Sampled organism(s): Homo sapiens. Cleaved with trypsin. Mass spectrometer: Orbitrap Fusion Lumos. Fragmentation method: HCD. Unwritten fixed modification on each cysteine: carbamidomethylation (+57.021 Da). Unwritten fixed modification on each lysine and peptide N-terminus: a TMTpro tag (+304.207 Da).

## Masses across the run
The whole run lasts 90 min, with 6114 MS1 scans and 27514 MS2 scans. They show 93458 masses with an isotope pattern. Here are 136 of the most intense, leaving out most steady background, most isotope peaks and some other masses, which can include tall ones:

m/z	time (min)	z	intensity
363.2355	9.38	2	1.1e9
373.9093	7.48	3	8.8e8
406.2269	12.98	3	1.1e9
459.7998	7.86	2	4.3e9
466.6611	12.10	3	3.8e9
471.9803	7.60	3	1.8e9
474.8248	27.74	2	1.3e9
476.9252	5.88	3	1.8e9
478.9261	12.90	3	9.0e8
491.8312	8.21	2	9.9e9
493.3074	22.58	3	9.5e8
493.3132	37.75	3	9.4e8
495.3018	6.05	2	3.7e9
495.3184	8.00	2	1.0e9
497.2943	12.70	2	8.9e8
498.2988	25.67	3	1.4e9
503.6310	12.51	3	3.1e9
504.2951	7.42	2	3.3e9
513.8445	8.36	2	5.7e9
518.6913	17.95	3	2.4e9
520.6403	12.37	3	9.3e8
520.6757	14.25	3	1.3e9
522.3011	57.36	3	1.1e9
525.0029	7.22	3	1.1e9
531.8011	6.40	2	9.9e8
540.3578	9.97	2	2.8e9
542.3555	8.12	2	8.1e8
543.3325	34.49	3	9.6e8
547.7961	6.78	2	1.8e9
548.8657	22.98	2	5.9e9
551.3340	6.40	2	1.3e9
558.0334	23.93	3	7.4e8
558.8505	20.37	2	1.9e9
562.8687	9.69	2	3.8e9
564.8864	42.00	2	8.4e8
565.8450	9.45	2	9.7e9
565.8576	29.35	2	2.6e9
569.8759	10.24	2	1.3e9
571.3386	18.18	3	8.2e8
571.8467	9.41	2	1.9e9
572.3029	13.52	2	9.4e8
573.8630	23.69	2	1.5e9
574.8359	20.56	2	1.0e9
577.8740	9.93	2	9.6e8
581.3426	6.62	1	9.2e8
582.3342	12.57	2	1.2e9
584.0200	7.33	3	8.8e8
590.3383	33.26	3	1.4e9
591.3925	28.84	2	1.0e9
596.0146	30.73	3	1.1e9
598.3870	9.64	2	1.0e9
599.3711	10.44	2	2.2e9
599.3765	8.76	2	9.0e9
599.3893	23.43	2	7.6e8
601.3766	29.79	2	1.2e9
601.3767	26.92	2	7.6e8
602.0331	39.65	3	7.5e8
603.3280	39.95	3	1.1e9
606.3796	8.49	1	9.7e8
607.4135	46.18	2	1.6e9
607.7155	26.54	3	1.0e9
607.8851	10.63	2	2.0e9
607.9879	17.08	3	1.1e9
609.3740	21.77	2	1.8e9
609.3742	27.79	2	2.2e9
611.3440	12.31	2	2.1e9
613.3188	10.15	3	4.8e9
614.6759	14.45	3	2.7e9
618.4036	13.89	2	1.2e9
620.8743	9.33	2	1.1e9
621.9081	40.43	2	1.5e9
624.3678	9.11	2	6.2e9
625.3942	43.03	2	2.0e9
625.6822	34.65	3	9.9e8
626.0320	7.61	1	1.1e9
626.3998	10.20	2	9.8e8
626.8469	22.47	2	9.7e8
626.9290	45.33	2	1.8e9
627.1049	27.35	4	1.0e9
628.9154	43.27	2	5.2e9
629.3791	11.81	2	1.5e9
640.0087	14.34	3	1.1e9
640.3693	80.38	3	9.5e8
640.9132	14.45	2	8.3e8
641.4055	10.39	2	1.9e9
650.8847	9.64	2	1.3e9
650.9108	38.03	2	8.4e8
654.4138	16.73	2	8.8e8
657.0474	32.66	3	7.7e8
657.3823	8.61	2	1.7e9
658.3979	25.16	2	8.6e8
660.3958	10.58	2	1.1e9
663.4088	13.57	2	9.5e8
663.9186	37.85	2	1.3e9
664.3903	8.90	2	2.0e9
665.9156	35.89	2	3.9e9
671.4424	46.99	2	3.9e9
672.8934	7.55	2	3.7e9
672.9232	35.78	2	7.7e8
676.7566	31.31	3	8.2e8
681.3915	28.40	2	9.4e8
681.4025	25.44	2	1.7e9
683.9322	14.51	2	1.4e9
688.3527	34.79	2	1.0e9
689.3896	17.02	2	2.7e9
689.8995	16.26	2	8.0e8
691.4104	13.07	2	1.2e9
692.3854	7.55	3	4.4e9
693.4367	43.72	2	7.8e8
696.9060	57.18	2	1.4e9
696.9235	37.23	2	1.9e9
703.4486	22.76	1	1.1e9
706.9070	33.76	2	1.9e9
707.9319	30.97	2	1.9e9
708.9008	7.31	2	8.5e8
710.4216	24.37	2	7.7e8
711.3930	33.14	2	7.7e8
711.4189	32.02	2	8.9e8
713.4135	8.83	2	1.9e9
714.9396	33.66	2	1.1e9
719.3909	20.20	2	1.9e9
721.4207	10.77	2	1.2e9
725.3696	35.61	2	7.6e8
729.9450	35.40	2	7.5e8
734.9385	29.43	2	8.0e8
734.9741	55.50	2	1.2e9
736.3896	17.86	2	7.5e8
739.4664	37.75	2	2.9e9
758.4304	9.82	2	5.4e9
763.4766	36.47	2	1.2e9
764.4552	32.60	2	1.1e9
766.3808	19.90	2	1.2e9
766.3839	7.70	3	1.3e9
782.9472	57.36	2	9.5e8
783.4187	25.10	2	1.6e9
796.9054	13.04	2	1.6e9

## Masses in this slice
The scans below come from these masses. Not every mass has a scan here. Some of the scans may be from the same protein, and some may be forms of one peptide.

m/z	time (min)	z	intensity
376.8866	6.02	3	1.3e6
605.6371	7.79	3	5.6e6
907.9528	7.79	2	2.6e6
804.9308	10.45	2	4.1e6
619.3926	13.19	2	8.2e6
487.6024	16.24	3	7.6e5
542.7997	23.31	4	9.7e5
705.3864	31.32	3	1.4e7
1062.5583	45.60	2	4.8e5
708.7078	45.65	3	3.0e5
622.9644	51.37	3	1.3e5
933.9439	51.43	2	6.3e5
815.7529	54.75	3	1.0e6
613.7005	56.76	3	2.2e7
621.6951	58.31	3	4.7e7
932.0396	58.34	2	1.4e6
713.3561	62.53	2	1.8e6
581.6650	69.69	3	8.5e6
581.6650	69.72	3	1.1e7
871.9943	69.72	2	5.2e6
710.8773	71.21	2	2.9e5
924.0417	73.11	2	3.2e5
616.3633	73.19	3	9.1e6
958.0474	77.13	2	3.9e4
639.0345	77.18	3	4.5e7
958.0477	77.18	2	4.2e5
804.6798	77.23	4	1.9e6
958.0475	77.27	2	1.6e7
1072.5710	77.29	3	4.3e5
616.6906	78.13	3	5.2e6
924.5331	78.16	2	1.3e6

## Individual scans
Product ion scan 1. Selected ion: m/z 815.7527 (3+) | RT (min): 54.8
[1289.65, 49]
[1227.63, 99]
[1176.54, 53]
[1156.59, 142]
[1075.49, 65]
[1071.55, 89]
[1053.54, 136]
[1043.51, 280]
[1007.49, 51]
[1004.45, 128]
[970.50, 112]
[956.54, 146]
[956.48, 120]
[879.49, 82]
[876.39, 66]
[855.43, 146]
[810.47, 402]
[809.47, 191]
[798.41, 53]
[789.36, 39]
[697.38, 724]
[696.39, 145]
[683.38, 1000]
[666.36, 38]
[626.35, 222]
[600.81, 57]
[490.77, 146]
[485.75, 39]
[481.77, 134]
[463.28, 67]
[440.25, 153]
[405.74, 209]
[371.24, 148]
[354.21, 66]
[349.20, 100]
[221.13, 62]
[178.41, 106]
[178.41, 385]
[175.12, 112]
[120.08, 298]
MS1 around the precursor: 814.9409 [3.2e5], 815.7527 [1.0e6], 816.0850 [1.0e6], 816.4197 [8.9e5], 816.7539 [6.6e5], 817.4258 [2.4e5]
Call: SAYALCTFALSTGDPSQPVR (confidence 99%)
Fragment ions:
[1289.65, 49] "b_9"
[1227.63, 99] "y_12"
[1176.54, 53] "n/a"
[1156.59, 142] "y_11"
[1075.49, 65] "n/a"
[1071.55, 89] "b_7"
[1053.54, 136] "b_7-H2O"
[1043.51, 280] "y_10"
[1007.49, 51] "n/a"
[1004.45, 128] "n/a"
[970.50, 112] "b_6"
[956.54, 146] "n/a"
[956.48, 120] "y_9"
[879.49, 82] "n/a"
[876.39, 66] "n/a"
[855.43, 146] "y_8"
[810.47, 402] "b_5"
[809.47, 191] "n/a"
[798.41, 53] "y_7"
[789.36, 39] "n/a"
[697.38, 724] "b_4"
[696.39, 145] "n/a"
[683.38, 1000] "y_6"
[666.36, 38] "y_6-NH3"
[626.35, 222] "b_3"
[600.81, 57] "n/a"
[490.77, 146] "n/a"
[485.75, 39] "n/a"
[481.77, 134] "n/a"
[463.28, 67] "b_2"
[440.25, 153] "n/a"
[405.74, 209] "n/a"
[371.24, 148] "y_3"
[354.21, 66] "y_3-NH3"
[349.20, 100] "n/a"
[221.13, 62] "n/a"
[178.41, 106] "n/a"
[178.41, 385] "n/a"
[175.12, 112] "y_1"
[120.08, 298] "imm. F"
Probable second peptide in the scan: YVELFLNSTAGASGGAYEHR/3 at m/z 816.09, with 696.39 -> b_3, 789.36 -> y_7, 809.47 -> b_4, 876.39 -> y_8, 956.54 -> b_5, 1004.45 -> y_10, 1075.49 -> y_11, 1176.54 -> y_12

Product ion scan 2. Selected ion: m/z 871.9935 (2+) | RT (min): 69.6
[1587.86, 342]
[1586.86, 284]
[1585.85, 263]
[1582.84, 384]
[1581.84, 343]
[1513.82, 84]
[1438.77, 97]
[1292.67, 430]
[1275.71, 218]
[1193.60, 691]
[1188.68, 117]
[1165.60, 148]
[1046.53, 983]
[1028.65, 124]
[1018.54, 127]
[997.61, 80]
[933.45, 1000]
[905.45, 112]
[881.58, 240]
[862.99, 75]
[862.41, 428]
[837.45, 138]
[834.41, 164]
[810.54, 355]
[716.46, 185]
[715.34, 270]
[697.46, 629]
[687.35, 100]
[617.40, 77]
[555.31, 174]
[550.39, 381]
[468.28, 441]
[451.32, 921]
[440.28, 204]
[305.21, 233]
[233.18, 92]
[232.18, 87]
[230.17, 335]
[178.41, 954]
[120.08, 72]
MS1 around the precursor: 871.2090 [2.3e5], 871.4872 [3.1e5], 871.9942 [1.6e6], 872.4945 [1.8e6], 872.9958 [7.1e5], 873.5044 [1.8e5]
Call: YSCFALFVK (confidence 99%)
Fragment ions:
[1587.86, 342] "n/a"
[1586.86, 284] "n/a"
[1585.85, 263] "n/a"
[1582.84, 384] "n/a"
[1581.84, 343] "n/a"
[1513.82, 84] "n/a"
[1438.77, 97] "n/a"
[1292.67, 430] "b_8"
[1275.71, 218] "y_8"
[1193.60, 691] "b_7"
[1188.68, 117] "y_7"
[1165.60, 148] "a_7"
[1046.53, 983] "b_6"
[1028.65, 124] "y_6"
[1018.54, 127] "a_6"
[997.61, 80] "n/a"
[933.45, 1000] "b_5"
[905.45, 112] "a_5"
[881.58, 240] "y_5"
[862.99, 75] "parent-H2O++"
[862.41, 428] "b_4"
[837.45, 138] "n/a"
[834.41, 164] "a_4"
[810.54, 355] "y_4"
[716.46, 185] "n/a"
[715.34, 270] "b_3"
[697.46, 629] "y_3"
[687.35, 100] "a_3"
[617.40, 77] "n/a"
[555.31, 174] "b_2"
[550.39, 381] "y_2"
[468.28, 441] "b_1"
[451.32, 921] "y_1"
[440.28, 204] "a_1"
[305.21, 233] "whole tag"
[233.18, 92] "n/a"
[232.18, 87] "n/a"
[230.17, 335] "n/a"
[178.41, 954] "n/a"
[120.08, 72] "imm. F"

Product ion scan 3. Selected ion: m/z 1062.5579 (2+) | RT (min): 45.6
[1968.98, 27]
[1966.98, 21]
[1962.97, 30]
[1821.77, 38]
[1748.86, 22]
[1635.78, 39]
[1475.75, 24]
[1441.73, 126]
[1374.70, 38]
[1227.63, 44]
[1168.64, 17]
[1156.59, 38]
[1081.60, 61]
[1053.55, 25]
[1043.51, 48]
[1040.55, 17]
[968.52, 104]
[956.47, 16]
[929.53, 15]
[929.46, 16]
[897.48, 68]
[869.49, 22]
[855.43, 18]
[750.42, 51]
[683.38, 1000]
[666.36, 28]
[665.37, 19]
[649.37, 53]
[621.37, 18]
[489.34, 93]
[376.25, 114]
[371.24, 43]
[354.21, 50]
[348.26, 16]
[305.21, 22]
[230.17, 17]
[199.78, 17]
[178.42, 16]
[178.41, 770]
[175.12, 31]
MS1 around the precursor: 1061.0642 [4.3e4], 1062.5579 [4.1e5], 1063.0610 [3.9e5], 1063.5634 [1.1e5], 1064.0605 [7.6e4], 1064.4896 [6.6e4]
Relative to scan 1, the neutral mass is about 321.14 Da lighter. Recurring here: scan 1's y_1, y_3, y_6, y_8, y_9, y_10, y_11 and y_12. Moved by the same mass: that scan's b_4 to 376.25 (b_1 here), b_5 to 489.34 (b_2 here), b_6 to 649.37 (b_3 here), b_7 to 750.42 (b_4 here), b_9 to 968.52 (b_6 here).
Call: ALCTFALSTGDPSQPVR (confidence 99%)
Fragment ions:
[1968.98, 27] "n/a"
[1966.98, 21] "n/a"
[1962.97, 30] "n/a"
[1821.77, 38] "n/a"
[1748.86, 22] "y_16"
[1635.78, 39] "y_15"
[1475.75, 24] "y_14"
[1441.73, 126] "b_11"
[1374.70, 38] "y_13"
[1227.63, 44] "y_12"
[1168.64, 17] "b_8"
[1156.59, 38] "y_11"
[1081.60, 61] "b_7"
[1053.55, 25] "parent-H2O++"
[1043.51, 48] "y_10"
[1040.55, 17] "n/a"
[968.52, 104] "b_6"
[956.47, 16] "y_9"
[929.53, 15] "n/a"
[929.46, 16] "n/a"
[897.48, 68] "b_5"
[869.49, 22] "a_5"
[855.43, 18] "y_8"
[750.42, 51] "b_4"
[683.38, 1000] "y_6"
[666.36, 28] "y_6-NH3"
[665.37, 19] "y_6-H2O"
[649.37, 53] "b_3"
[621.37, 18] "a_3"
[489.34, 93] "b_2"
[376.25, 114] "b_1"
[371.24, 43] "y_3"
[354.21, 50] "y_3-NH3"
[348.26, 16] "a_1"
[305.21, 22] "whole tag"
[230.17, 17] "n/a"
[199.78, 17] "n/a"
[178.42, 16] "n/a"
[178.41, 770] "n/a"
[175.12, 31] "y_1"

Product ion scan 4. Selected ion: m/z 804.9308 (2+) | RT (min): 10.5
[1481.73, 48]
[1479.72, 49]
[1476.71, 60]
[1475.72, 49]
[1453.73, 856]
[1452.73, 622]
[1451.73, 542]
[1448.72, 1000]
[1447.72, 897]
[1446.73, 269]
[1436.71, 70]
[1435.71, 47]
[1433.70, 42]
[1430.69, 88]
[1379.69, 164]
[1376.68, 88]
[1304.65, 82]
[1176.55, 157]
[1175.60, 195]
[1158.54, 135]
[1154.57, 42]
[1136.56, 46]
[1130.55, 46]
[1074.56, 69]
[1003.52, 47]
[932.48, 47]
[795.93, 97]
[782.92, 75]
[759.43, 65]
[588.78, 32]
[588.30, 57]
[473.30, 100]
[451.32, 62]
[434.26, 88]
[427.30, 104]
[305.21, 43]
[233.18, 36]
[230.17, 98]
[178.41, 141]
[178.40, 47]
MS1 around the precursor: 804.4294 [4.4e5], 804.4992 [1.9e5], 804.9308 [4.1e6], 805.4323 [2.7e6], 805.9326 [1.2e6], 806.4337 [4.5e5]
Call: ETAAACVEK, carrying a sodium ion in place of a proton (+21.982 Da) at an undetermined site (confidence 40%)
Fragment ions:
[1481.73, 48] "n/a"
[1479.72, 49] "n/a"
[1476.71, 60] "n/a"
[1475.72, 49] "n/a"
[1453.73, 856] "n/a"
[1452.73, 622] "n/a"
[1451.73, 542] "n/a"
[1448.72, 1000] "n/a"
[1447.72, 897] "n/a"
[1446.73, 269] "n/a"
[1436.71, 70] "n/a"
[1435.71, 47] "n/a"
[1433.70, 42] "n/a"
[1430.69, 88] "n/a"
[1379.69, 164] "n/a"
[1376.68, 88] "n/a"
[1304.65, 82] "n/a"
[1176.55, 157] "n/a"
[1175.60, 195] "y_8"
[1158.54, 135] "b_8"
[1154.57, 42] "n/a"
[1136.56, 46] "n/a"
[1130.55, 46] "a_8"
[1074.56, 69] "y_7"
[1003.52, 47] "y_6"
[932.48, 47] "y_5"
[795.93, 97] "parent-H2O++"
[782.92, 75] "n/a"
[759.43, 65] "n/a"
[588.78, 32] "n/a"
[588.30, 57] "y_8++"
[473.30, 100] "n/a"
[451.32, 62] "y_1"
[434.26, 88] "b_1"
[427.30, 104] "n/a"
[305.21, 43] "whole tag"
[233.18, 36] "n/a"
[230.17, 98] "n/a"
[178.41, 141] "n/a"
[178.40, 47] "n/a"

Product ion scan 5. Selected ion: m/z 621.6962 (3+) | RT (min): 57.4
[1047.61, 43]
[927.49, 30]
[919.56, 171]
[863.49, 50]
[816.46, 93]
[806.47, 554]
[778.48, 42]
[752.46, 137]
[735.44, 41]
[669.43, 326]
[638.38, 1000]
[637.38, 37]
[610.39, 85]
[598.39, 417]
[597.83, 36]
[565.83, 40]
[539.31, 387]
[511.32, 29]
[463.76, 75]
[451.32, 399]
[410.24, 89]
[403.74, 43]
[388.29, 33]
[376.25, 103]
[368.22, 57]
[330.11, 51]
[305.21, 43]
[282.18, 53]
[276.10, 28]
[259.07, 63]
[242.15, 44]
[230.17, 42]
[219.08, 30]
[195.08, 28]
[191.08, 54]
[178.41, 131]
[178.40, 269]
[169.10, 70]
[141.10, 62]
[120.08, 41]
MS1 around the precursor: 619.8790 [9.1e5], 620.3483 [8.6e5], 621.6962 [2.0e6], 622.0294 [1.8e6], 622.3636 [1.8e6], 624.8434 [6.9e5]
Call: AYVPALQM[+15.9949]AFK (confidence 99%)
Fragment ions:
[1047.61, 43] "b_7"
[927.49, 30] "y_5-NH3"
[919.56, 171] "b_6"
[863.49, 50] "n/a"
[816.46, 93] "y_4"
[806.47, 554] "b_5"
[778.48, 42] "a_5"
[752.46, 137] "y_4-CH4SO"
[735.44, 41] "b_4"
[669.43, 326] "y_3"
[638.38, 1000] "b_3"
[637.38, 37] "n/a"
[610.39, 85] "a_3"
[598.39, 417] "y_2"
[597.83, 36] "n/a"
[565.83, 40] "n/a"
[539.31, 387] "b_2"
[511.32, 29] "a_2"
[463.76, 75] "n/a"
[451.32, 399] "y_1"
[410.24, 89] "internal PALQ"
[403.74, 43] "n/a"
[388.29, 33] "n/a"
[376.25, 103] "b_1"
[368.22, 57] "n/a"
[330.11, 51] "n/a"
[305.21, 43] "whole tag"
[282.18, 53] "internal PAL"
[276.10, 28] "internal QM[+15.9949]"
[259.07, 63] "n/a"
[242.15, 44] "internal LQ"
[230.17, 42] "n/a"
[219.08, 30] "internal M[+15.9949]A"
[195.08, 28] "n/a"
[191.08, 54] "internal M[+15.9949]A-CO"
[178.41, 131] "n/a"
[178.40, 269] "n/a"
[169.10, 70] "internal PA"
[141.10, 62] "internal PA-CO"
[120.08, 41] "imm. F"

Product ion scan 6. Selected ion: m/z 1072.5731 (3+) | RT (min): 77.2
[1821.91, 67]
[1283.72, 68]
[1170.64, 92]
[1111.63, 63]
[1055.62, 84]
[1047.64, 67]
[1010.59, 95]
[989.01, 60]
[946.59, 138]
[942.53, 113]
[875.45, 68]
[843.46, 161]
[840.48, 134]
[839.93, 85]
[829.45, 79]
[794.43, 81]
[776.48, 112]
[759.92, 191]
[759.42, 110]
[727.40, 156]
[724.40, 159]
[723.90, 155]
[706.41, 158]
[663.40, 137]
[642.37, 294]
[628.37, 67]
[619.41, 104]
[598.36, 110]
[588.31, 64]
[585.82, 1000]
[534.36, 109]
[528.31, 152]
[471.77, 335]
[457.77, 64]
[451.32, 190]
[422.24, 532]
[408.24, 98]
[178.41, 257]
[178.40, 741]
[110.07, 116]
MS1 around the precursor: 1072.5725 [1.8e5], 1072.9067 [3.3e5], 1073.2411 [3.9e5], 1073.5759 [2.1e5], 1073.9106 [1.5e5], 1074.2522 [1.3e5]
Call: AATTGHVIDIYACALDQTGLLEM[+15.9949]K (confidence 99%)
Fragment ions:
[1821.91, 67] "n/a"
[1283.72, 68] "b_10"
[1170.64, 92] "b_9"
[1111.63, 63] "y_7"
[1055.62, 84] "b_8"
[1047.64, 67] "y_7-CH4SO"
[1010.59, 95] "y_6"
[989.01, 60] "b_16++"
[946.59, 138] "y_6-CH4SO"
[942.53, 113] "b_7"
[875.45, 68] "n/a"
[843.46, 161] "b_6"
[840.48, 134] "y_4"
[839.93, 85] "n/a"
[829.45, 79] "n/a"
[794.43, 81] "n/a"
[776.48, 112] "y_4-CH4SO"
[759.92, 191] "b_12++ M+1"
[759.42, 110] "b_12++"
[727.40, 156] "y_3"
[724.40, 159] "b_11++ M+1"
[723.90, 155] "b_11++"
[706.41, 158] "b_5"
[663.40, 137] "y_3-CH4SO"
[642.37, 294] "b_10++"
[628.37, 67] "n/a"
[619.41, 104] "n/a"
[598.36, 110] "y_2"
[588.31, 64] "n/a"
[585.82, 1000] "b_9++"
[534.36, 109] "y_2-CH4SO"
[528.31, 152] "b_8++"
[471.77, 335] "b_7++"
[457.77, 64] "n/a"
[451.32, 190] "y_1"
[422.24, 532] "b_6++"
[408.24, 98] "n/a"
[178.41, 257] "n/a"
[178.40, 741] "n/a"
[110.07, 116] "imm. H"

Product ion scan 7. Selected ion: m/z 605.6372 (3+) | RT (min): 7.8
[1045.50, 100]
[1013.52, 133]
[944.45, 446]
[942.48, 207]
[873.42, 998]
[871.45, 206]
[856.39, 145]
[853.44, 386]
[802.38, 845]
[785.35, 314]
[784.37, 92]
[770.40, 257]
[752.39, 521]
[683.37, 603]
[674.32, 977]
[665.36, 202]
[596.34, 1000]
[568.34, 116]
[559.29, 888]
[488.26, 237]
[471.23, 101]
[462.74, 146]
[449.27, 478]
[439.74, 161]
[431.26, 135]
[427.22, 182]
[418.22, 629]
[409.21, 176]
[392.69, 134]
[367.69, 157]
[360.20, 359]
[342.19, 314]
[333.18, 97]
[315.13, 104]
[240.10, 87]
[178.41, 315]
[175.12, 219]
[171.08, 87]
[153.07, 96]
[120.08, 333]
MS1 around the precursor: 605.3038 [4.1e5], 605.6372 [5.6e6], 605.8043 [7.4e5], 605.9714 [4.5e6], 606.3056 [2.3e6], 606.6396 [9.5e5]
Call: GSFSSTAAQDAQGQR (confidence 99%)
Fragment ions:
[1045.50, 100] "y_10"
[1013.52, 133] "b_8"
[944.45, 446] "y_9"
[942.48, 207] "b_7"
[873.42, 998] "y_8"
[871.45, 206] "b_6"
[856.39, 145] "y_8-NH3"
[853.44, 386] "b_6-H2O"
[802.38, 845] "y_7"
[785.35, 314] "y_7-NH3"
[784.37, 92] "y_7-H2O"
[770.40, 257] "b_5"
[752.39, 521] "b_5-H2O"
[683.37, 603] "b_4"
[674.32, 977] "y_6"
[665.36, 202] "b_4-H2O"
[596.34, 1000] "b_3"
[568.34, 116] "a_3"
[559.29, 888] "y_5"
[488.26, 237] "y_4"
[471.23, 101] "y_4-NH3"
[462.74, 146] "n/a"
[449.27, 478] "b_2"
[439.74, 161] "n/a"
[431.26, 135] "b_2-H2O"
[427.22, 182] "n/a"
[418.22, 629] "n/a"
[409.21, 176] "n/a"
[392.69, 134] "y_7-H2O++"
[367.69, 157] "n/a"
[360.20, 359] "y_3"
[342.19, 314] "y_3-H2O"
[333.18, 97] "n/a"
[315.13, 104] "internal AQD"
[240.10, 87] "n/a"
[178.41, 315] "n/a"
[175.12, 219] "y_1"
[171.08, 87] "n/a"
[153.07, 96] "n/a"
[120.08, 333] "imm. F"

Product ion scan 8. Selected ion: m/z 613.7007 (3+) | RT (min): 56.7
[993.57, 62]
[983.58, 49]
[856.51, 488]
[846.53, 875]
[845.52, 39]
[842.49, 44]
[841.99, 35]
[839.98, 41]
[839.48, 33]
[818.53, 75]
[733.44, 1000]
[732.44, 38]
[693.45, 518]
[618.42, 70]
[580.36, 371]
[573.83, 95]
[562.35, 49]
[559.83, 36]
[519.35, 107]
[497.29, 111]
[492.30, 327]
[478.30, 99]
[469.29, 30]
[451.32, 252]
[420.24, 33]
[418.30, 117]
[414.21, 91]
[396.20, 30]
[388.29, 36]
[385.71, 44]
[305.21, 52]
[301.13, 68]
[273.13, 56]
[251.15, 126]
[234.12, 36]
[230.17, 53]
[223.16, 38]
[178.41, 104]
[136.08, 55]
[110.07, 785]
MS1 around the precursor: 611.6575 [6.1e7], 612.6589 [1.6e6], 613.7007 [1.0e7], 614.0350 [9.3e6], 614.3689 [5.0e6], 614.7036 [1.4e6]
Call: LTVDLHYLEK (confidence 99%)
Fragment ions:
[993.57, 62] "y_5"
[983.58, 49] "b_6"
[856.51, 488] "y_4"
[846.53, 875] "b_5"
[845.52, 39] "n/a"
[842.49, 44] "n/a"
[841.99, 35] "n/a"
[839.98, 41] "n/a"
[839.48, 33] "y_4-NH3"
[818.53, 75] "a_5"
[733.44, 1000] "b_4"
[732.44, 38] "n/a"
[693.45, 518] "y_3"
[618.42, 70] "b_3"
[580.36, 371] "y_2"
[573.83, 95] "b_7++"
[562.35, 49] "y_2-H2O"
[559.83, 36] "n/a"
[519.35, 107] "b_2"
[497.29, 111] "y_5++"
[492.30, 327] "b_6++"
[478.30, 99] "n/a"
[469.29, 30] "n/a"
[451.32, 252] "y_1"
[420.24, 33] "y_4-NH3++"
[418.30, 117] "b_1"
[414.21, 91] "internal LHY"
[396.20, 30] "n/a"
[388.29, 36] "n/a"
[385.71, 44] "n/a"
[305.21, 52] "whole tag"
[301.13, 68] "internal HY"
[273.13, 56] "internal HY-CO"
[251.15, 126] "internal LH"
[234.12, 36] "n/a"
[230.17, 53] "n/a"
[223.16, 38] "internal LH-CO"
[178.41, 104] "n/a"
[136.08, 55] "imm. Y"
[110.07, 785] "imm. H"

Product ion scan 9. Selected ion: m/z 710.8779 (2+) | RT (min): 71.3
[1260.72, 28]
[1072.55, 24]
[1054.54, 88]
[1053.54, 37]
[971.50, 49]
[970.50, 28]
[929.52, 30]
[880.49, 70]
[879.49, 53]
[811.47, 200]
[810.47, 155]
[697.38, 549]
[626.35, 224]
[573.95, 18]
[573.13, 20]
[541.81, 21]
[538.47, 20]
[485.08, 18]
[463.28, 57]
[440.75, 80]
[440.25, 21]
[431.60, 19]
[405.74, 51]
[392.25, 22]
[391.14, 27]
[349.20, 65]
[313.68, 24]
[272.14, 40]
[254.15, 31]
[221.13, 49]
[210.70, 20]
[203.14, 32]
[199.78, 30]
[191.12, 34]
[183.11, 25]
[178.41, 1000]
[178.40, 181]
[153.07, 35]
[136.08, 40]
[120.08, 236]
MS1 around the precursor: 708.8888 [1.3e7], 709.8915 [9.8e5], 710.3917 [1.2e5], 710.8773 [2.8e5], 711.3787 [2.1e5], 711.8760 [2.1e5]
Against scan 1, this peptide measures about 1024.50 Da lighter. Recurring here: scan 1's b_2, b_3, b_4, b_5 and b_6. Moved by the same mass: scan 1's y_12 to 203.14 (y_2 here).
Call: SAYALCTFAL (confidence 99%)
Fragment ions:
[1260.72, 28] "n/a"
[1072.55, 24] "n/a"
[1054.54, 88] "n/a"
[1053.54, 37] "b_7-H2O"
[971.50, 49] "n/a"
[970.50, 28] "b_6"
[929.52, 30] "n/a"
[880.49, 70] "n/a"
[879.49, 53] "n/a"
[811.47, 200] "n/a"
[810.47, 155] "b_5"
[697.38, 549] "b_4"
[626.35, 224] "b_3"
[573.95, 18] "n/a"
[573.13, 20] "n/a"
[541.81, 21] "n/a"
[538.47, 20] "n/a"
[485.08, 18] "n/a"
[463.28, 57] "b_2"
[440.75, 80] "n/a"
[440.25, 21] "n/a"
[431.60, 19] "n/a"
[405.74, 51] "n/a"
[392.25, 22] "b_1"
[391.14, 27] "n/a"
[349.20, 65] "n/a"
[313.68, 24] "n/a"
[272.14, 40] "n/a"
[254.15, 31] "n/a"
[221.13, 49] "n/a"
[210.70, 20] "n/a"
[203.14, 32] "y_2"
[199.78, 30] "n/a"
[191.12, 34] "n/a"
[183.11, 25] "n/a"
[178.41, 1000] "n/a"
[178.40, 181] "n/a"
[153.07, 35] "n/a"
[136.08, 40] "imm. Y"
[120.08, 236] "imm. F"

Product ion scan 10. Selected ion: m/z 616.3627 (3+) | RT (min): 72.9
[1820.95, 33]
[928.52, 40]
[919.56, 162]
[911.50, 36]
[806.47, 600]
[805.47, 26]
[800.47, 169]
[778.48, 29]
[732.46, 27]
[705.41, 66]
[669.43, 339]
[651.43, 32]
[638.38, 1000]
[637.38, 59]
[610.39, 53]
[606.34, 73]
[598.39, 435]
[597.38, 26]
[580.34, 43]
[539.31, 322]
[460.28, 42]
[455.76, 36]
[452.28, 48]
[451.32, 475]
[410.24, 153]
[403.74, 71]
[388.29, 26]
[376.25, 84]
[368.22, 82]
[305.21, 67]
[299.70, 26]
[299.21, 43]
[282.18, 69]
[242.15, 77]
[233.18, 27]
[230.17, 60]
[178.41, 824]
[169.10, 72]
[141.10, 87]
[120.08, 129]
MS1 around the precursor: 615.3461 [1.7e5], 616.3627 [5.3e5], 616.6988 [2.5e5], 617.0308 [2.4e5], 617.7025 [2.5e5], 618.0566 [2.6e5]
Relative to scan 5, the neutral mass is about 16.00 Da lighter. Shared peaks include that scan's b_1, b_2, b_3, b_5, b_6, y_1, y_2 and y_3. Moved by the same mass: scan 5's y_4 to 800.47.
Call: AYVPALQMAFK (confidence 99%)
Fragment ions:
[1820.95, 33] "n/a"
[928.52, 40] "y_5"
[919.56, 162] "b_6"
[911.50, 36] "y_5-NH3"
[806.47, 600] "b_5"
[805.47, 26] "n/a"
[800.47, 169] "y_4"
[778.48, 29] "a_5"
[732.46, 27] "n/a"
[705.41, 66] "n/a"
[669.43, 339] "y_3"
[651.43, 32] "n/a"
[638.38, 1000] "b_3"
[637.38, 59] "n/a"
[610.39, 53] "a_3"
[606.34, 73] "n/a"
[598.39, 435] "y_2"
[597.38, 26] "n/a"
[580.34, 43] "n/a"
[539.31, 322] "b_2"
[460.28, 42] "n/a"
[455.76, 36] "n/a"
[452.28, 48] "n/a"
[451.32, 475] "y_1"
[410.24, 153] "internal PALQ"
[403.74, 71] "n/a"
[388.29, 26] "n/a"
[376.25, 84] "b_1"
[368.22, 82] "n/a"
[305.21, 67] "whole tag"
[299.70, 26] "y_2++"
[299.21, 43] "n/a"
[282.18, 69] "internal PAL"
[242.15, 77] "internal LQ"
[233.18, 27] "n/a"
[230.17, 60] "n/a"
[178.41, 824] "n/a"
[169.10, 72] "internal PA"
[141.10, 87] "internal PA-CO"
[120.08, 129] "imm. F"

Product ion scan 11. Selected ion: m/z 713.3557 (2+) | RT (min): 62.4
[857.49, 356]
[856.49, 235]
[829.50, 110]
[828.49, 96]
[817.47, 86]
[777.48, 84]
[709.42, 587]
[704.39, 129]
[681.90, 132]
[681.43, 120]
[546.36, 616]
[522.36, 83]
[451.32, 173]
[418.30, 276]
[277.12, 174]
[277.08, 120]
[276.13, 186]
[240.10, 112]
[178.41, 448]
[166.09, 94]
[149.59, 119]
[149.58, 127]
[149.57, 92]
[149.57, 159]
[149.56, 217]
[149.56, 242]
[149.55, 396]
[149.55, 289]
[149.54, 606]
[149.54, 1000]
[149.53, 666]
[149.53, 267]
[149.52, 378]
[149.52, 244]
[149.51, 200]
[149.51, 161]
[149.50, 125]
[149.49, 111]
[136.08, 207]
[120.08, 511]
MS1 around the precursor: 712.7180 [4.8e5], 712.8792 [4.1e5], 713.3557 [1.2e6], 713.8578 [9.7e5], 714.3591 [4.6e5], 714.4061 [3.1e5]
Call: LQYFM[+15.9949]EQF (confidence 99%)
Fragment ions:
[857.49, 356] "n/a"
[856.49, 235] "b_4"
[829.50, 110] "n/a"
[828.49, 96] "a_4"
[817.47, 86] "n/a"
[777.48, 84] "n/a"
[709.42, 587] "b_3"
[704.39, 129] "n/a"
[681.90, 132] "n/a"
[681.43, 120] "a_3"
[546.36, 616] "b_2"
[522.36, 83] "n/a"
[451.32, 173] "n/a"
[418.30, 276] "b_1"
[277.12, 174] "y_2-NH3"
[277.08, 120] "n/a"
[276.13, 186] "y_2-H2O"
[240.10, 112] "n/a"
[178.41, 448] "n/a"
[166.09, 94] "y_1"
[149.59, 119] "n/a"
[149.58, 127] "n/a"
[149.57, 92] "n/a"
[149.57, 159] "n/a"
[149.56, 217] "n/a"
[149.56, 242] "n/a"
[149.55, 396] "n/a"
[149.55, 289] "n/a"
[149.54, 606] "n/a"
[149.54, 1000] "n/a"
[149.53, 666] "n/a"
[149.53, 267] "n/a"
[149.52, 378] "n/a"
[149.52, 244] "n/a"
[149.51, 200] "n/a"
[149.51, 161] "n/a"
[149.50, 125] "n/a"
[149.49, 111] "n/a"
[136.08, 207] "imm. Y"
[120.08, 511] "imm. F"

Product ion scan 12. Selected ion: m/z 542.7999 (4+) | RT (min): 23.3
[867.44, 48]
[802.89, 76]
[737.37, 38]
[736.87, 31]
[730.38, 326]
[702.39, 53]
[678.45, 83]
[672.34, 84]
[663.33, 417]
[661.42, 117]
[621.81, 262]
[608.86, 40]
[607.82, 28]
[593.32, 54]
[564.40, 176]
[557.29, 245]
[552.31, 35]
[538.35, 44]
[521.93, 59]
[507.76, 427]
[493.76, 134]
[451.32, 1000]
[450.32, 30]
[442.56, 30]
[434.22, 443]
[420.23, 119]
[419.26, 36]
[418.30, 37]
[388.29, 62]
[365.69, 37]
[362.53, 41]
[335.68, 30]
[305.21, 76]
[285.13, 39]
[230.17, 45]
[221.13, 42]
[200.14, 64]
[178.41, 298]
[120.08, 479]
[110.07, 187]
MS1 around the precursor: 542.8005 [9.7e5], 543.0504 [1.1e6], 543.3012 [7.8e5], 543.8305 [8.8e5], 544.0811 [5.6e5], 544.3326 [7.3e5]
Call: NSSHHFVETFNIK (confidence 99%)
Fragment ions:
[867.44, 48] "b_5"
[802.89, 76] "b_11++"
[737.37, 38] "b_10-H2O++ M+1"
[736.87, 31] "b_10-H2O++"
[730.38, 326] "b_4"
[702.39, 53] "a_4"
[678.45, 83] "y_3"
[672.34, 84] "b_9++"
[663.33, 417] "b_9-H2O++"
[661.42, 117] "y_3-NH3"
[621.81, 262] "b_8++"
[608.86, 40] "n/a"
[607.82, 28] "n/a"
[593.32, 54] "b_3"
[564.40, 176] "y_2"
[557.29, 245] "b_7++"
[552.31, 35] "n/a"
[538.35, 44] "n/a"
[521.93, 59] "n/a"
[507.76, 427] "b_6++"
[493.76, 134] "n/a"
[451.32, 1000] "y_1"
[450.32, 30] "n/a"
[442.56, 30] "n/a"
[434.22, 443] "b_5++"
[420.23, 119] "n/a"
[419.26, 36] "b_1"
[418.30, 37] "n/a"
[388.29, 62] "n/a"
[365.69, 37] "b_4++"
[362.53, 41] "n/a"
[335.68, 30] "n/a"
[305.21, 76] "whole tag"
[285.13, 39] "internal HF"
[230.17, 45] "n/a"
[221.13, 42] "n/a"
[200.14, 64] "n/a"
[178.41, 298] "n/a"
[120.08, 479] "imm. F"
[110.07, 187] "imm. H"

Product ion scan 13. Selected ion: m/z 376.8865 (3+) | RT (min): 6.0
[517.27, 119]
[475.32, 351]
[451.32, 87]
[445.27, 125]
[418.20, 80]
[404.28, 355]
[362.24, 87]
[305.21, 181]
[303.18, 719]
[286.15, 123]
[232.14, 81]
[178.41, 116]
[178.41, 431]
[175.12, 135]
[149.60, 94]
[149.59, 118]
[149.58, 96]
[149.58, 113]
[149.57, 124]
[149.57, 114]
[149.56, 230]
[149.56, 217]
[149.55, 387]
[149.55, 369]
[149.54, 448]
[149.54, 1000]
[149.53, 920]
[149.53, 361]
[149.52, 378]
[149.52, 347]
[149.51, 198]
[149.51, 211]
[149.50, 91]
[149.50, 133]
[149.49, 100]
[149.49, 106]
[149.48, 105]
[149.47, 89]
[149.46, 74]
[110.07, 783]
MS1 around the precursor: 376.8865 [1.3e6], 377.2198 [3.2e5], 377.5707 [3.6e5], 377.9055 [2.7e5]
Call: VAHVDQR (confidence 99%)
Fragment ions:
[517.27, 119] "y_4"
[475.32, 351] "b_2"
[451.32, 87] "n/a"
[445.27, 125] "n/a"
[418.20, 80] "y_3"
[404.28, 355] "b_1"
[362.24, 87] "n/a"
[305.21, 181] "whole tag"
[303.18, 719] "y_2"
[286.15, 123] "y_2-NH3"
[232.14, 81] "n/a"
[178.41, 116] "n/a"
[178.41, 431] "n/a"
[175.12, 135] "y_1"
[149.60, 94] "n/a"
[149.59, 118] "n/a"
[149.58, 96] "n/a"
[149.58, 113] "n/a"
[149.57, 124] "n/a"
[149.57, 114] "n/a"
[149.56, 230] "n/a"
[149.56, 217] "n/a"
[149.55, 387] "n/a"
[149.55, 369] "n/a"
[149.54, 448] "n/a"
[149.54, 1000] "n/a"
[149.53, 920] "n/a"
[149.53, 361] "n/a"
[149.52, 378] "n/a"
[149.52, 347] "n/a"
[149.51, 198] "n/a"
[149.51, 211] "n/a"
[149.50, 91] "n/a"
[149.50, 133] "n/a"
[149.49, 100] "n/a"
[149.49, 106] "n/a"
[149.48, 105] "n/a"
[149.47, 89] "n/a"
[149.46, 74] "n/a"
[110.07, 783] "imm. H"

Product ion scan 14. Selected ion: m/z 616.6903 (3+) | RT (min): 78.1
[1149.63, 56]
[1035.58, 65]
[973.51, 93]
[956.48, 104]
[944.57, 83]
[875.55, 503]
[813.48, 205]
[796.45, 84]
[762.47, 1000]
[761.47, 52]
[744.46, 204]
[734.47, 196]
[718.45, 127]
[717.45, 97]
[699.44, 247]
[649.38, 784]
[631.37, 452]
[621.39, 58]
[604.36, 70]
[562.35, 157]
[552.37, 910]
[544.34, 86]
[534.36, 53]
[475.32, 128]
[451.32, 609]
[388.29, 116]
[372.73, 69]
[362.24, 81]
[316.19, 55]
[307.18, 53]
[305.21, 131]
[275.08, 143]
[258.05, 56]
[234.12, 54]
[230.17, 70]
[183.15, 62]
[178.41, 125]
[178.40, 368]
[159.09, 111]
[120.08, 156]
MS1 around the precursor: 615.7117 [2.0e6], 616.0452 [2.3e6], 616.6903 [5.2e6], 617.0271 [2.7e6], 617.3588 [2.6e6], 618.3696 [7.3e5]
Call: GLSSLLCNFTK (confidence 99%)
Fragment ions:
[1149.63, 56] "b_8"
[1035.58, 65] "b_7"
[973.51, 93] "y_5"
[956.48, 104] "y_5-NH3"
[944.57, 83] "n/a"
[875.55, 503] "b_6"
[813.48, 205] "y_4"
[796.45, 84] "y_4-NH3"
[762.47, 1000] "b_5"
[761.47, 52] "n/a"
[744.46, 204] "b_5-H2O"
[734.47, 196] "a_5"
[718.45, 127] "n/a"
[717.45, 97] "n/a"
[699.44, 247] "y_3"
[649.38, 784] "b_4"
[631.37, 452] "b_4-H2O"
[621.39, 58] "a_4"
[604.36, 70] "n/a"
[562.35, 157] "b_3"
[552.37, 910] "y_2"
[544.34, 86] "b_3-H2O"
[534.36, 53] "a_3"
[475.32, 128] "b_2"
[451.32, 609] "y_1"
[388.29, 116] "n/a"
[372.73, 69] "n/a"
[362.24, 81] "b_1"
[316.19, 55] "n/a"
[307.18, 53] "n/a"
[305.21, 131] "whole tag"
[275.08, 143] "internal CN"
[258.05, 56] "n/a"
[234.12, 54] "n/a"
[230.17, 70] "n/a"
[183.15, 62] "n/a"
[178.41, 125] "n/a"
[178.40, 368] "n/a"
[159.09, 111] "n/a"
[120.08, 156] "imm. F"

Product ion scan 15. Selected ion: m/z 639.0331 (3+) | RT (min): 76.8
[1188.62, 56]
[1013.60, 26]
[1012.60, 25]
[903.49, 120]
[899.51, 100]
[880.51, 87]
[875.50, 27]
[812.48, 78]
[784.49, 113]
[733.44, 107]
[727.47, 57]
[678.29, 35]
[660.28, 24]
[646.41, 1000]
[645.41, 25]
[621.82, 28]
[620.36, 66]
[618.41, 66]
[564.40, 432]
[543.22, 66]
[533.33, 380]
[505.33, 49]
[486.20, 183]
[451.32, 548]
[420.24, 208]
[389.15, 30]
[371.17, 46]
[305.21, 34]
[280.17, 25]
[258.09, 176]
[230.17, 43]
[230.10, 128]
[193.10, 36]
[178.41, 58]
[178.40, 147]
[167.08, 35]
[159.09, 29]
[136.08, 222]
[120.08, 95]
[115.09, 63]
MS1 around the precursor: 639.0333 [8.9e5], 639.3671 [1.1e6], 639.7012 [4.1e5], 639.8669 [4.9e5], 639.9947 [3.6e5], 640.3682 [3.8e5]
Call: DILPCLDGYLK (confidence 99%)
Fragment ions:
[1188.62, 56] "b_8"
[1013.60, 26] "y_6 M+1"
[1012.60, 25] "y_6"
[903.49, 120] "b_5"
[899.51, 100] "y_5"
[880.51, 87] "n/a"
[875.50, 27] "a_5"
[812.48, 78] "n/a"
[784.49, 113] "y_4"
[733.44, 107] "n/a"
[727.47, 57] "y_3"
[678.29, 35] "n/a"
[660.28, 24] "n/a"
[646.41, 1000] "b_3"
[645.41, 25] "n/a"
[621.82, 28] "n/a"
[620.36, 66] "n/a"
[618.41, 66] "a_3"
[564.40, 432] "y_2"
[543.22, 66] "internal PCLDG"
[533.33, 380] "b_2"
[505.33, 49] "a_2"
[486.20, 183] "internal PCLD"
[451.32, 548] "y_1"
[420.24, 208] "b_1"
[389.15, 30] "internal CLD"
[371.17, 46] "internal LPC"
[305.21, 34] "whole tag"
[280.17, 25] "n/a"
[258.09, 176] "internal PC"
[230.17, 43] "n/a"
[230.10, 128] "internal PC-CO"
[193.10, 36] "n/a"
[178.41, 58] "n/a"
[178.40, 147] "n/a"
[167.08, 35] "n/a"
[159.09, 29] "n/a"
[136.08, 222] "imm. Y"
[120.08, 95] "n/a"
[115.09, 63] "n/a"

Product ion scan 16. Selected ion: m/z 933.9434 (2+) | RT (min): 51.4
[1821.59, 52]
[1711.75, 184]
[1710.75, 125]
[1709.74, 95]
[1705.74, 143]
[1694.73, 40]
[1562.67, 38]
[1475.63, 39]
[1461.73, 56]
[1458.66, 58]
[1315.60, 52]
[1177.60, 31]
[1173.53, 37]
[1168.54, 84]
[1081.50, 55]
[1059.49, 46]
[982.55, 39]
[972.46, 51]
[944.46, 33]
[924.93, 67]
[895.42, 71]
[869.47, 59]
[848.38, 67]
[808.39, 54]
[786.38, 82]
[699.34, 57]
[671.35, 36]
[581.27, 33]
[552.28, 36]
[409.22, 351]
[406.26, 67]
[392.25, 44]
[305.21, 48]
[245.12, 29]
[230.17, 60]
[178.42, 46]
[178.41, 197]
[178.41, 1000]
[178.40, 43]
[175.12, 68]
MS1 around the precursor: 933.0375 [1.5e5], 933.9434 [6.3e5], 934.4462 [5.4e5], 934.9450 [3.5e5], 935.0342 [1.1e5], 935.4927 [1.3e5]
Call: SCFSWSGGLGDFSR (confidence 99%)
Fragment ions:
[1821.59, 52] "n/a"
[1711.75, 184] "n/a"
[1710.75, 125] "n/a"
[1709.74, 95] "n/a"
[1705.74, 143] "n/a"
[1694.73, 40] "n/a"
[1562.67, 38] "n/a"
[1475.63, 39] "y_13"
[1461.73, 56] "n/a"
[1458.66, 58] "b_11"
[1315.60, 52] "y_12"
[1177.60, 31] "n/a"
[1173.53, 37] "b_8"
[1168.54, 84] "y_11"
[1081.50, 55] "y_10"
[1059.49, 46] "b_6"
[982.55, 39] "n/a"
[972.46, 51] "b_5"
[944.46, 33] "a_5"
[924.93, 67] "parent-H2O++"
[895.42, 71] "y_9"
[869.47, 59] "n/a"
[848.38, 67] "n/a"
[808.39, 54] "y_8"
[786.38, 82] "b_4"
[699.34, 57] "b_3"
[671.35, 36] "a_3"
[581.27, 33] "y_5"
[552.28, 36] "b_2"
[409.22, 351] "y_3"
[406.26, 67] "n/a"
[392.25, 44] "b_1"
[305.21, 48] "whole tag"
[245.12, 29] "y_2-NH3"
[230.17, 60] "n/a"
[178.42, 46] "n/a"
[178.41, 197] "n/a"
[178.41, 1000] "n/a"
[178.40, 43] "n/a"
[175.12, 68] "y_1"

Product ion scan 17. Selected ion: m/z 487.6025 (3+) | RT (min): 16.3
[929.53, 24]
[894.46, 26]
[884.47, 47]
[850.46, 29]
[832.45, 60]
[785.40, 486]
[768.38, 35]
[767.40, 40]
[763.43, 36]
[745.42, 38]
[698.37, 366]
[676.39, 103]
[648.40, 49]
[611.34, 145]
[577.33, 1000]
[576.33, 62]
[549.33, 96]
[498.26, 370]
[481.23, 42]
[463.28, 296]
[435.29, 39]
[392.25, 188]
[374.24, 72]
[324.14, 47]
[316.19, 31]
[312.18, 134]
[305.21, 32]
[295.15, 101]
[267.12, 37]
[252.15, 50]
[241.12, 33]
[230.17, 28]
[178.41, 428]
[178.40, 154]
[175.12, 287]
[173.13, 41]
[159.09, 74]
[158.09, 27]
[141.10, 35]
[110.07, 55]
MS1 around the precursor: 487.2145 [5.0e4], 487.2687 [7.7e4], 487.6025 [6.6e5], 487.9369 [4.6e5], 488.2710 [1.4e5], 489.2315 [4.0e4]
Call: SANVSSIWHR (confidence 99%)
Fragment ions:
[929.53, 24] "n/a"
[894.46, 26] "n/a"
[884.47, 47] "y_7"
[850.46, 29] "b_6"
[832.45, 60] "b_6-H2O"
[785.40, 486] "y_6"
[768.38, 35] "y_6-NH3"
[767.40, 40] "y_6-H2O"
[763.43, 36] "b_5"
[745.42, 38] "b_5-H2O"
[698.37, 366] "y_5"
[676.39, 103] "b_4"
[648.40, 49] "a_4"
[611.34, 145] "y_4"
[577.33, 1000] "b_3"
[576.33, 62] "n/a"
[549.33, 96] "a_3"
[498.26, 370] "y_3"
[481.23, 42] "y_3-NH3"
[463.28, 296] "b_2"
[435.29, 39] "a_2"
[392.25, 188] "b_1"
[374.24, 72] "n/a"
[324.14, 47] "internal WH"
[316.19, 31] "n/a"
[312.18, 134] "y_2"
[305.21, 32] "whole tag"
[295.15, 101] "y_2-NH3"
[267.12, 37] "n/a"
[252.15, 50] "n/a"
[241.12, 33] "y_3-NH3++"
[230.17, 28] "n/a"
[178.41, 428] "n/a"
[178.40, 154] "n/a"
[175.12, 287] "y_1"
[173.13, 41] "n/a"
[159.09, 74] "imm. W"
[158.09, 27] "y_1-NH3"
[141.10, 35] "n/a"
[110.07, 55] "imm. H"

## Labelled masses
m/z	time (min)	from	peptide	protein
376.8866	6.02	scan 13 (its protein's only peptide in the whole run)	VAHVDQR	KPTN (rests on one peptide)
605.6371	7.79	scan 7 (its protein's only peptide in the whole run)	GSFSSTAAQDAQGQR	GPR180 (rests on one peptide)
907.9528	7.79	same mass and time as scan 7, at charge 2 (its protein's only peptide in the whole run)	GSFSSTAAQDAQGQR	GPR180 (rests on one peptide)
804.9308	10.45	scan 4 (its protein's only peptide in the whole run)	ETAAACVEK with a sodium ion in place of a proton (+21.982 Da) (unlocalised) (only a guess)	TSN, if the peptide is right (rests on one peptide)
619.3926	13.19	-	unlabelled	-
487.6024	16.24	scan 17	SANVSSIWHR	EXO1
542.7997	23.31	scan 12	NSSHHFVETFNIK	HAUS6
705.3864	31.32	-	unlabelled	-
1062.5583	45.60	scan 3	ALCTFALSTGDPSQPVR	ITPA
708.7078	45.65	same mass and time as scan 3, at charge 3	ALCTFALSTGDPSQPVR	ITPA
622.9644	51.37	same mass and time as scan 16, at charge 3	SCFSWSGGLGDFSR	EXO1
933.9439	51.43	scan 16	SCFSWSGGLGDFSR	EXO1
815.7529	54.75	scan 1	SAYALCTFALSTGDPSQPVR	ITPA
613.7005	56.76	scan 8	LTVDLHYLEK	HAUS6
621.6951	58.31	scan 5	AYVPALQM[+15.9949]AFK	PRKDC
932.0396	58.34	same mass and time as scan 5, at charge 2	AYVPALQM[+15.9949]AFK	PRKDC
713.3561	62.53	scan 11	LQYFM[+15.9949]EQF	PRKDC
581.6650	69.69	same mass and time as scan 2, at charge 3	YSCFALFVK	PRKDC
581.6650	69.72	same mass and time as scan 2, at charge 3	YSCFALFVK	PRKDC
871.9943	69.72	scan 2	YSCFALFVK	PRKDC
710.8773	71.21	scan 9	SAYALCTFAL	ITPA
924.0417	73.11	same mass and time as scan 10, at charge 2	AYVPALQMAFK	PRKDC
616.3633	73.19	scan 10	AYVPALQMAFK	PRKDC
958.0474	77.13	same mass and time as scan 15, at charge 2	DILPCLDGYLK	PRKDC
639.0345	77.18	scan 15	DILPCLDGYLK	PRKDC
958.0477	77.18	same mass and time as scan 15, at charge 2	DILPCLDGYLK	PRKDC
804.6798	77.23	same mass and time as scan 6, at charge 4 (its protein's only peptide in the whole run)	AATTGHVIDIYACALDQTGLLEM[+15.9949]K	SEC23A (rests on one peptide)
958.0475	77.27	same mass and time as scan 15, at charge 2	DILPCLDGYLK	PRKDC
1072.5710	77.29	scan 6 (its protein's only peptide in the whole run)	AATTGHVIDIYACALDQTGLLEM[+15.9949]K	SEC23A (rests on one peptide)
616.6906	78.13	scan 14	GLSSLLCNFTK	PRKDC
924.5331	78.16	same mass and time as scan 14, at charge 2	GLSSLLCNFTK	PRKDC

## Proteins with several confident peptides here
- Scans 1, 3 and 9: 3 peptides of Inosine triphosphate pyrophosphatase (ITPA, Q9BY32). These scans cover residues 111-130 of its 194 residues.
- Scans 2, 5, 10, 11, 14 and 15: 5 peptides of DNA-dependent protein kinase catalytic subunit (PRKDC, P78527). These scans cover residues 226-236, 338-345, 701-709, 747-757 and 791-801 of its 4128 residues.
- Scans 8 and 12: 2 peptides of HAUS augmin-like complex subunit 6 (HAUS6, Q7Z4H7). These scans cover residues 146-158 and 330-339 of its 955 residues.
- Scans 16 and 17: 2 peptides of Exonuclease 1 (EXO1, Q9UQ84). These scans cover residues 364-373 and 607-620 of its 846 residues.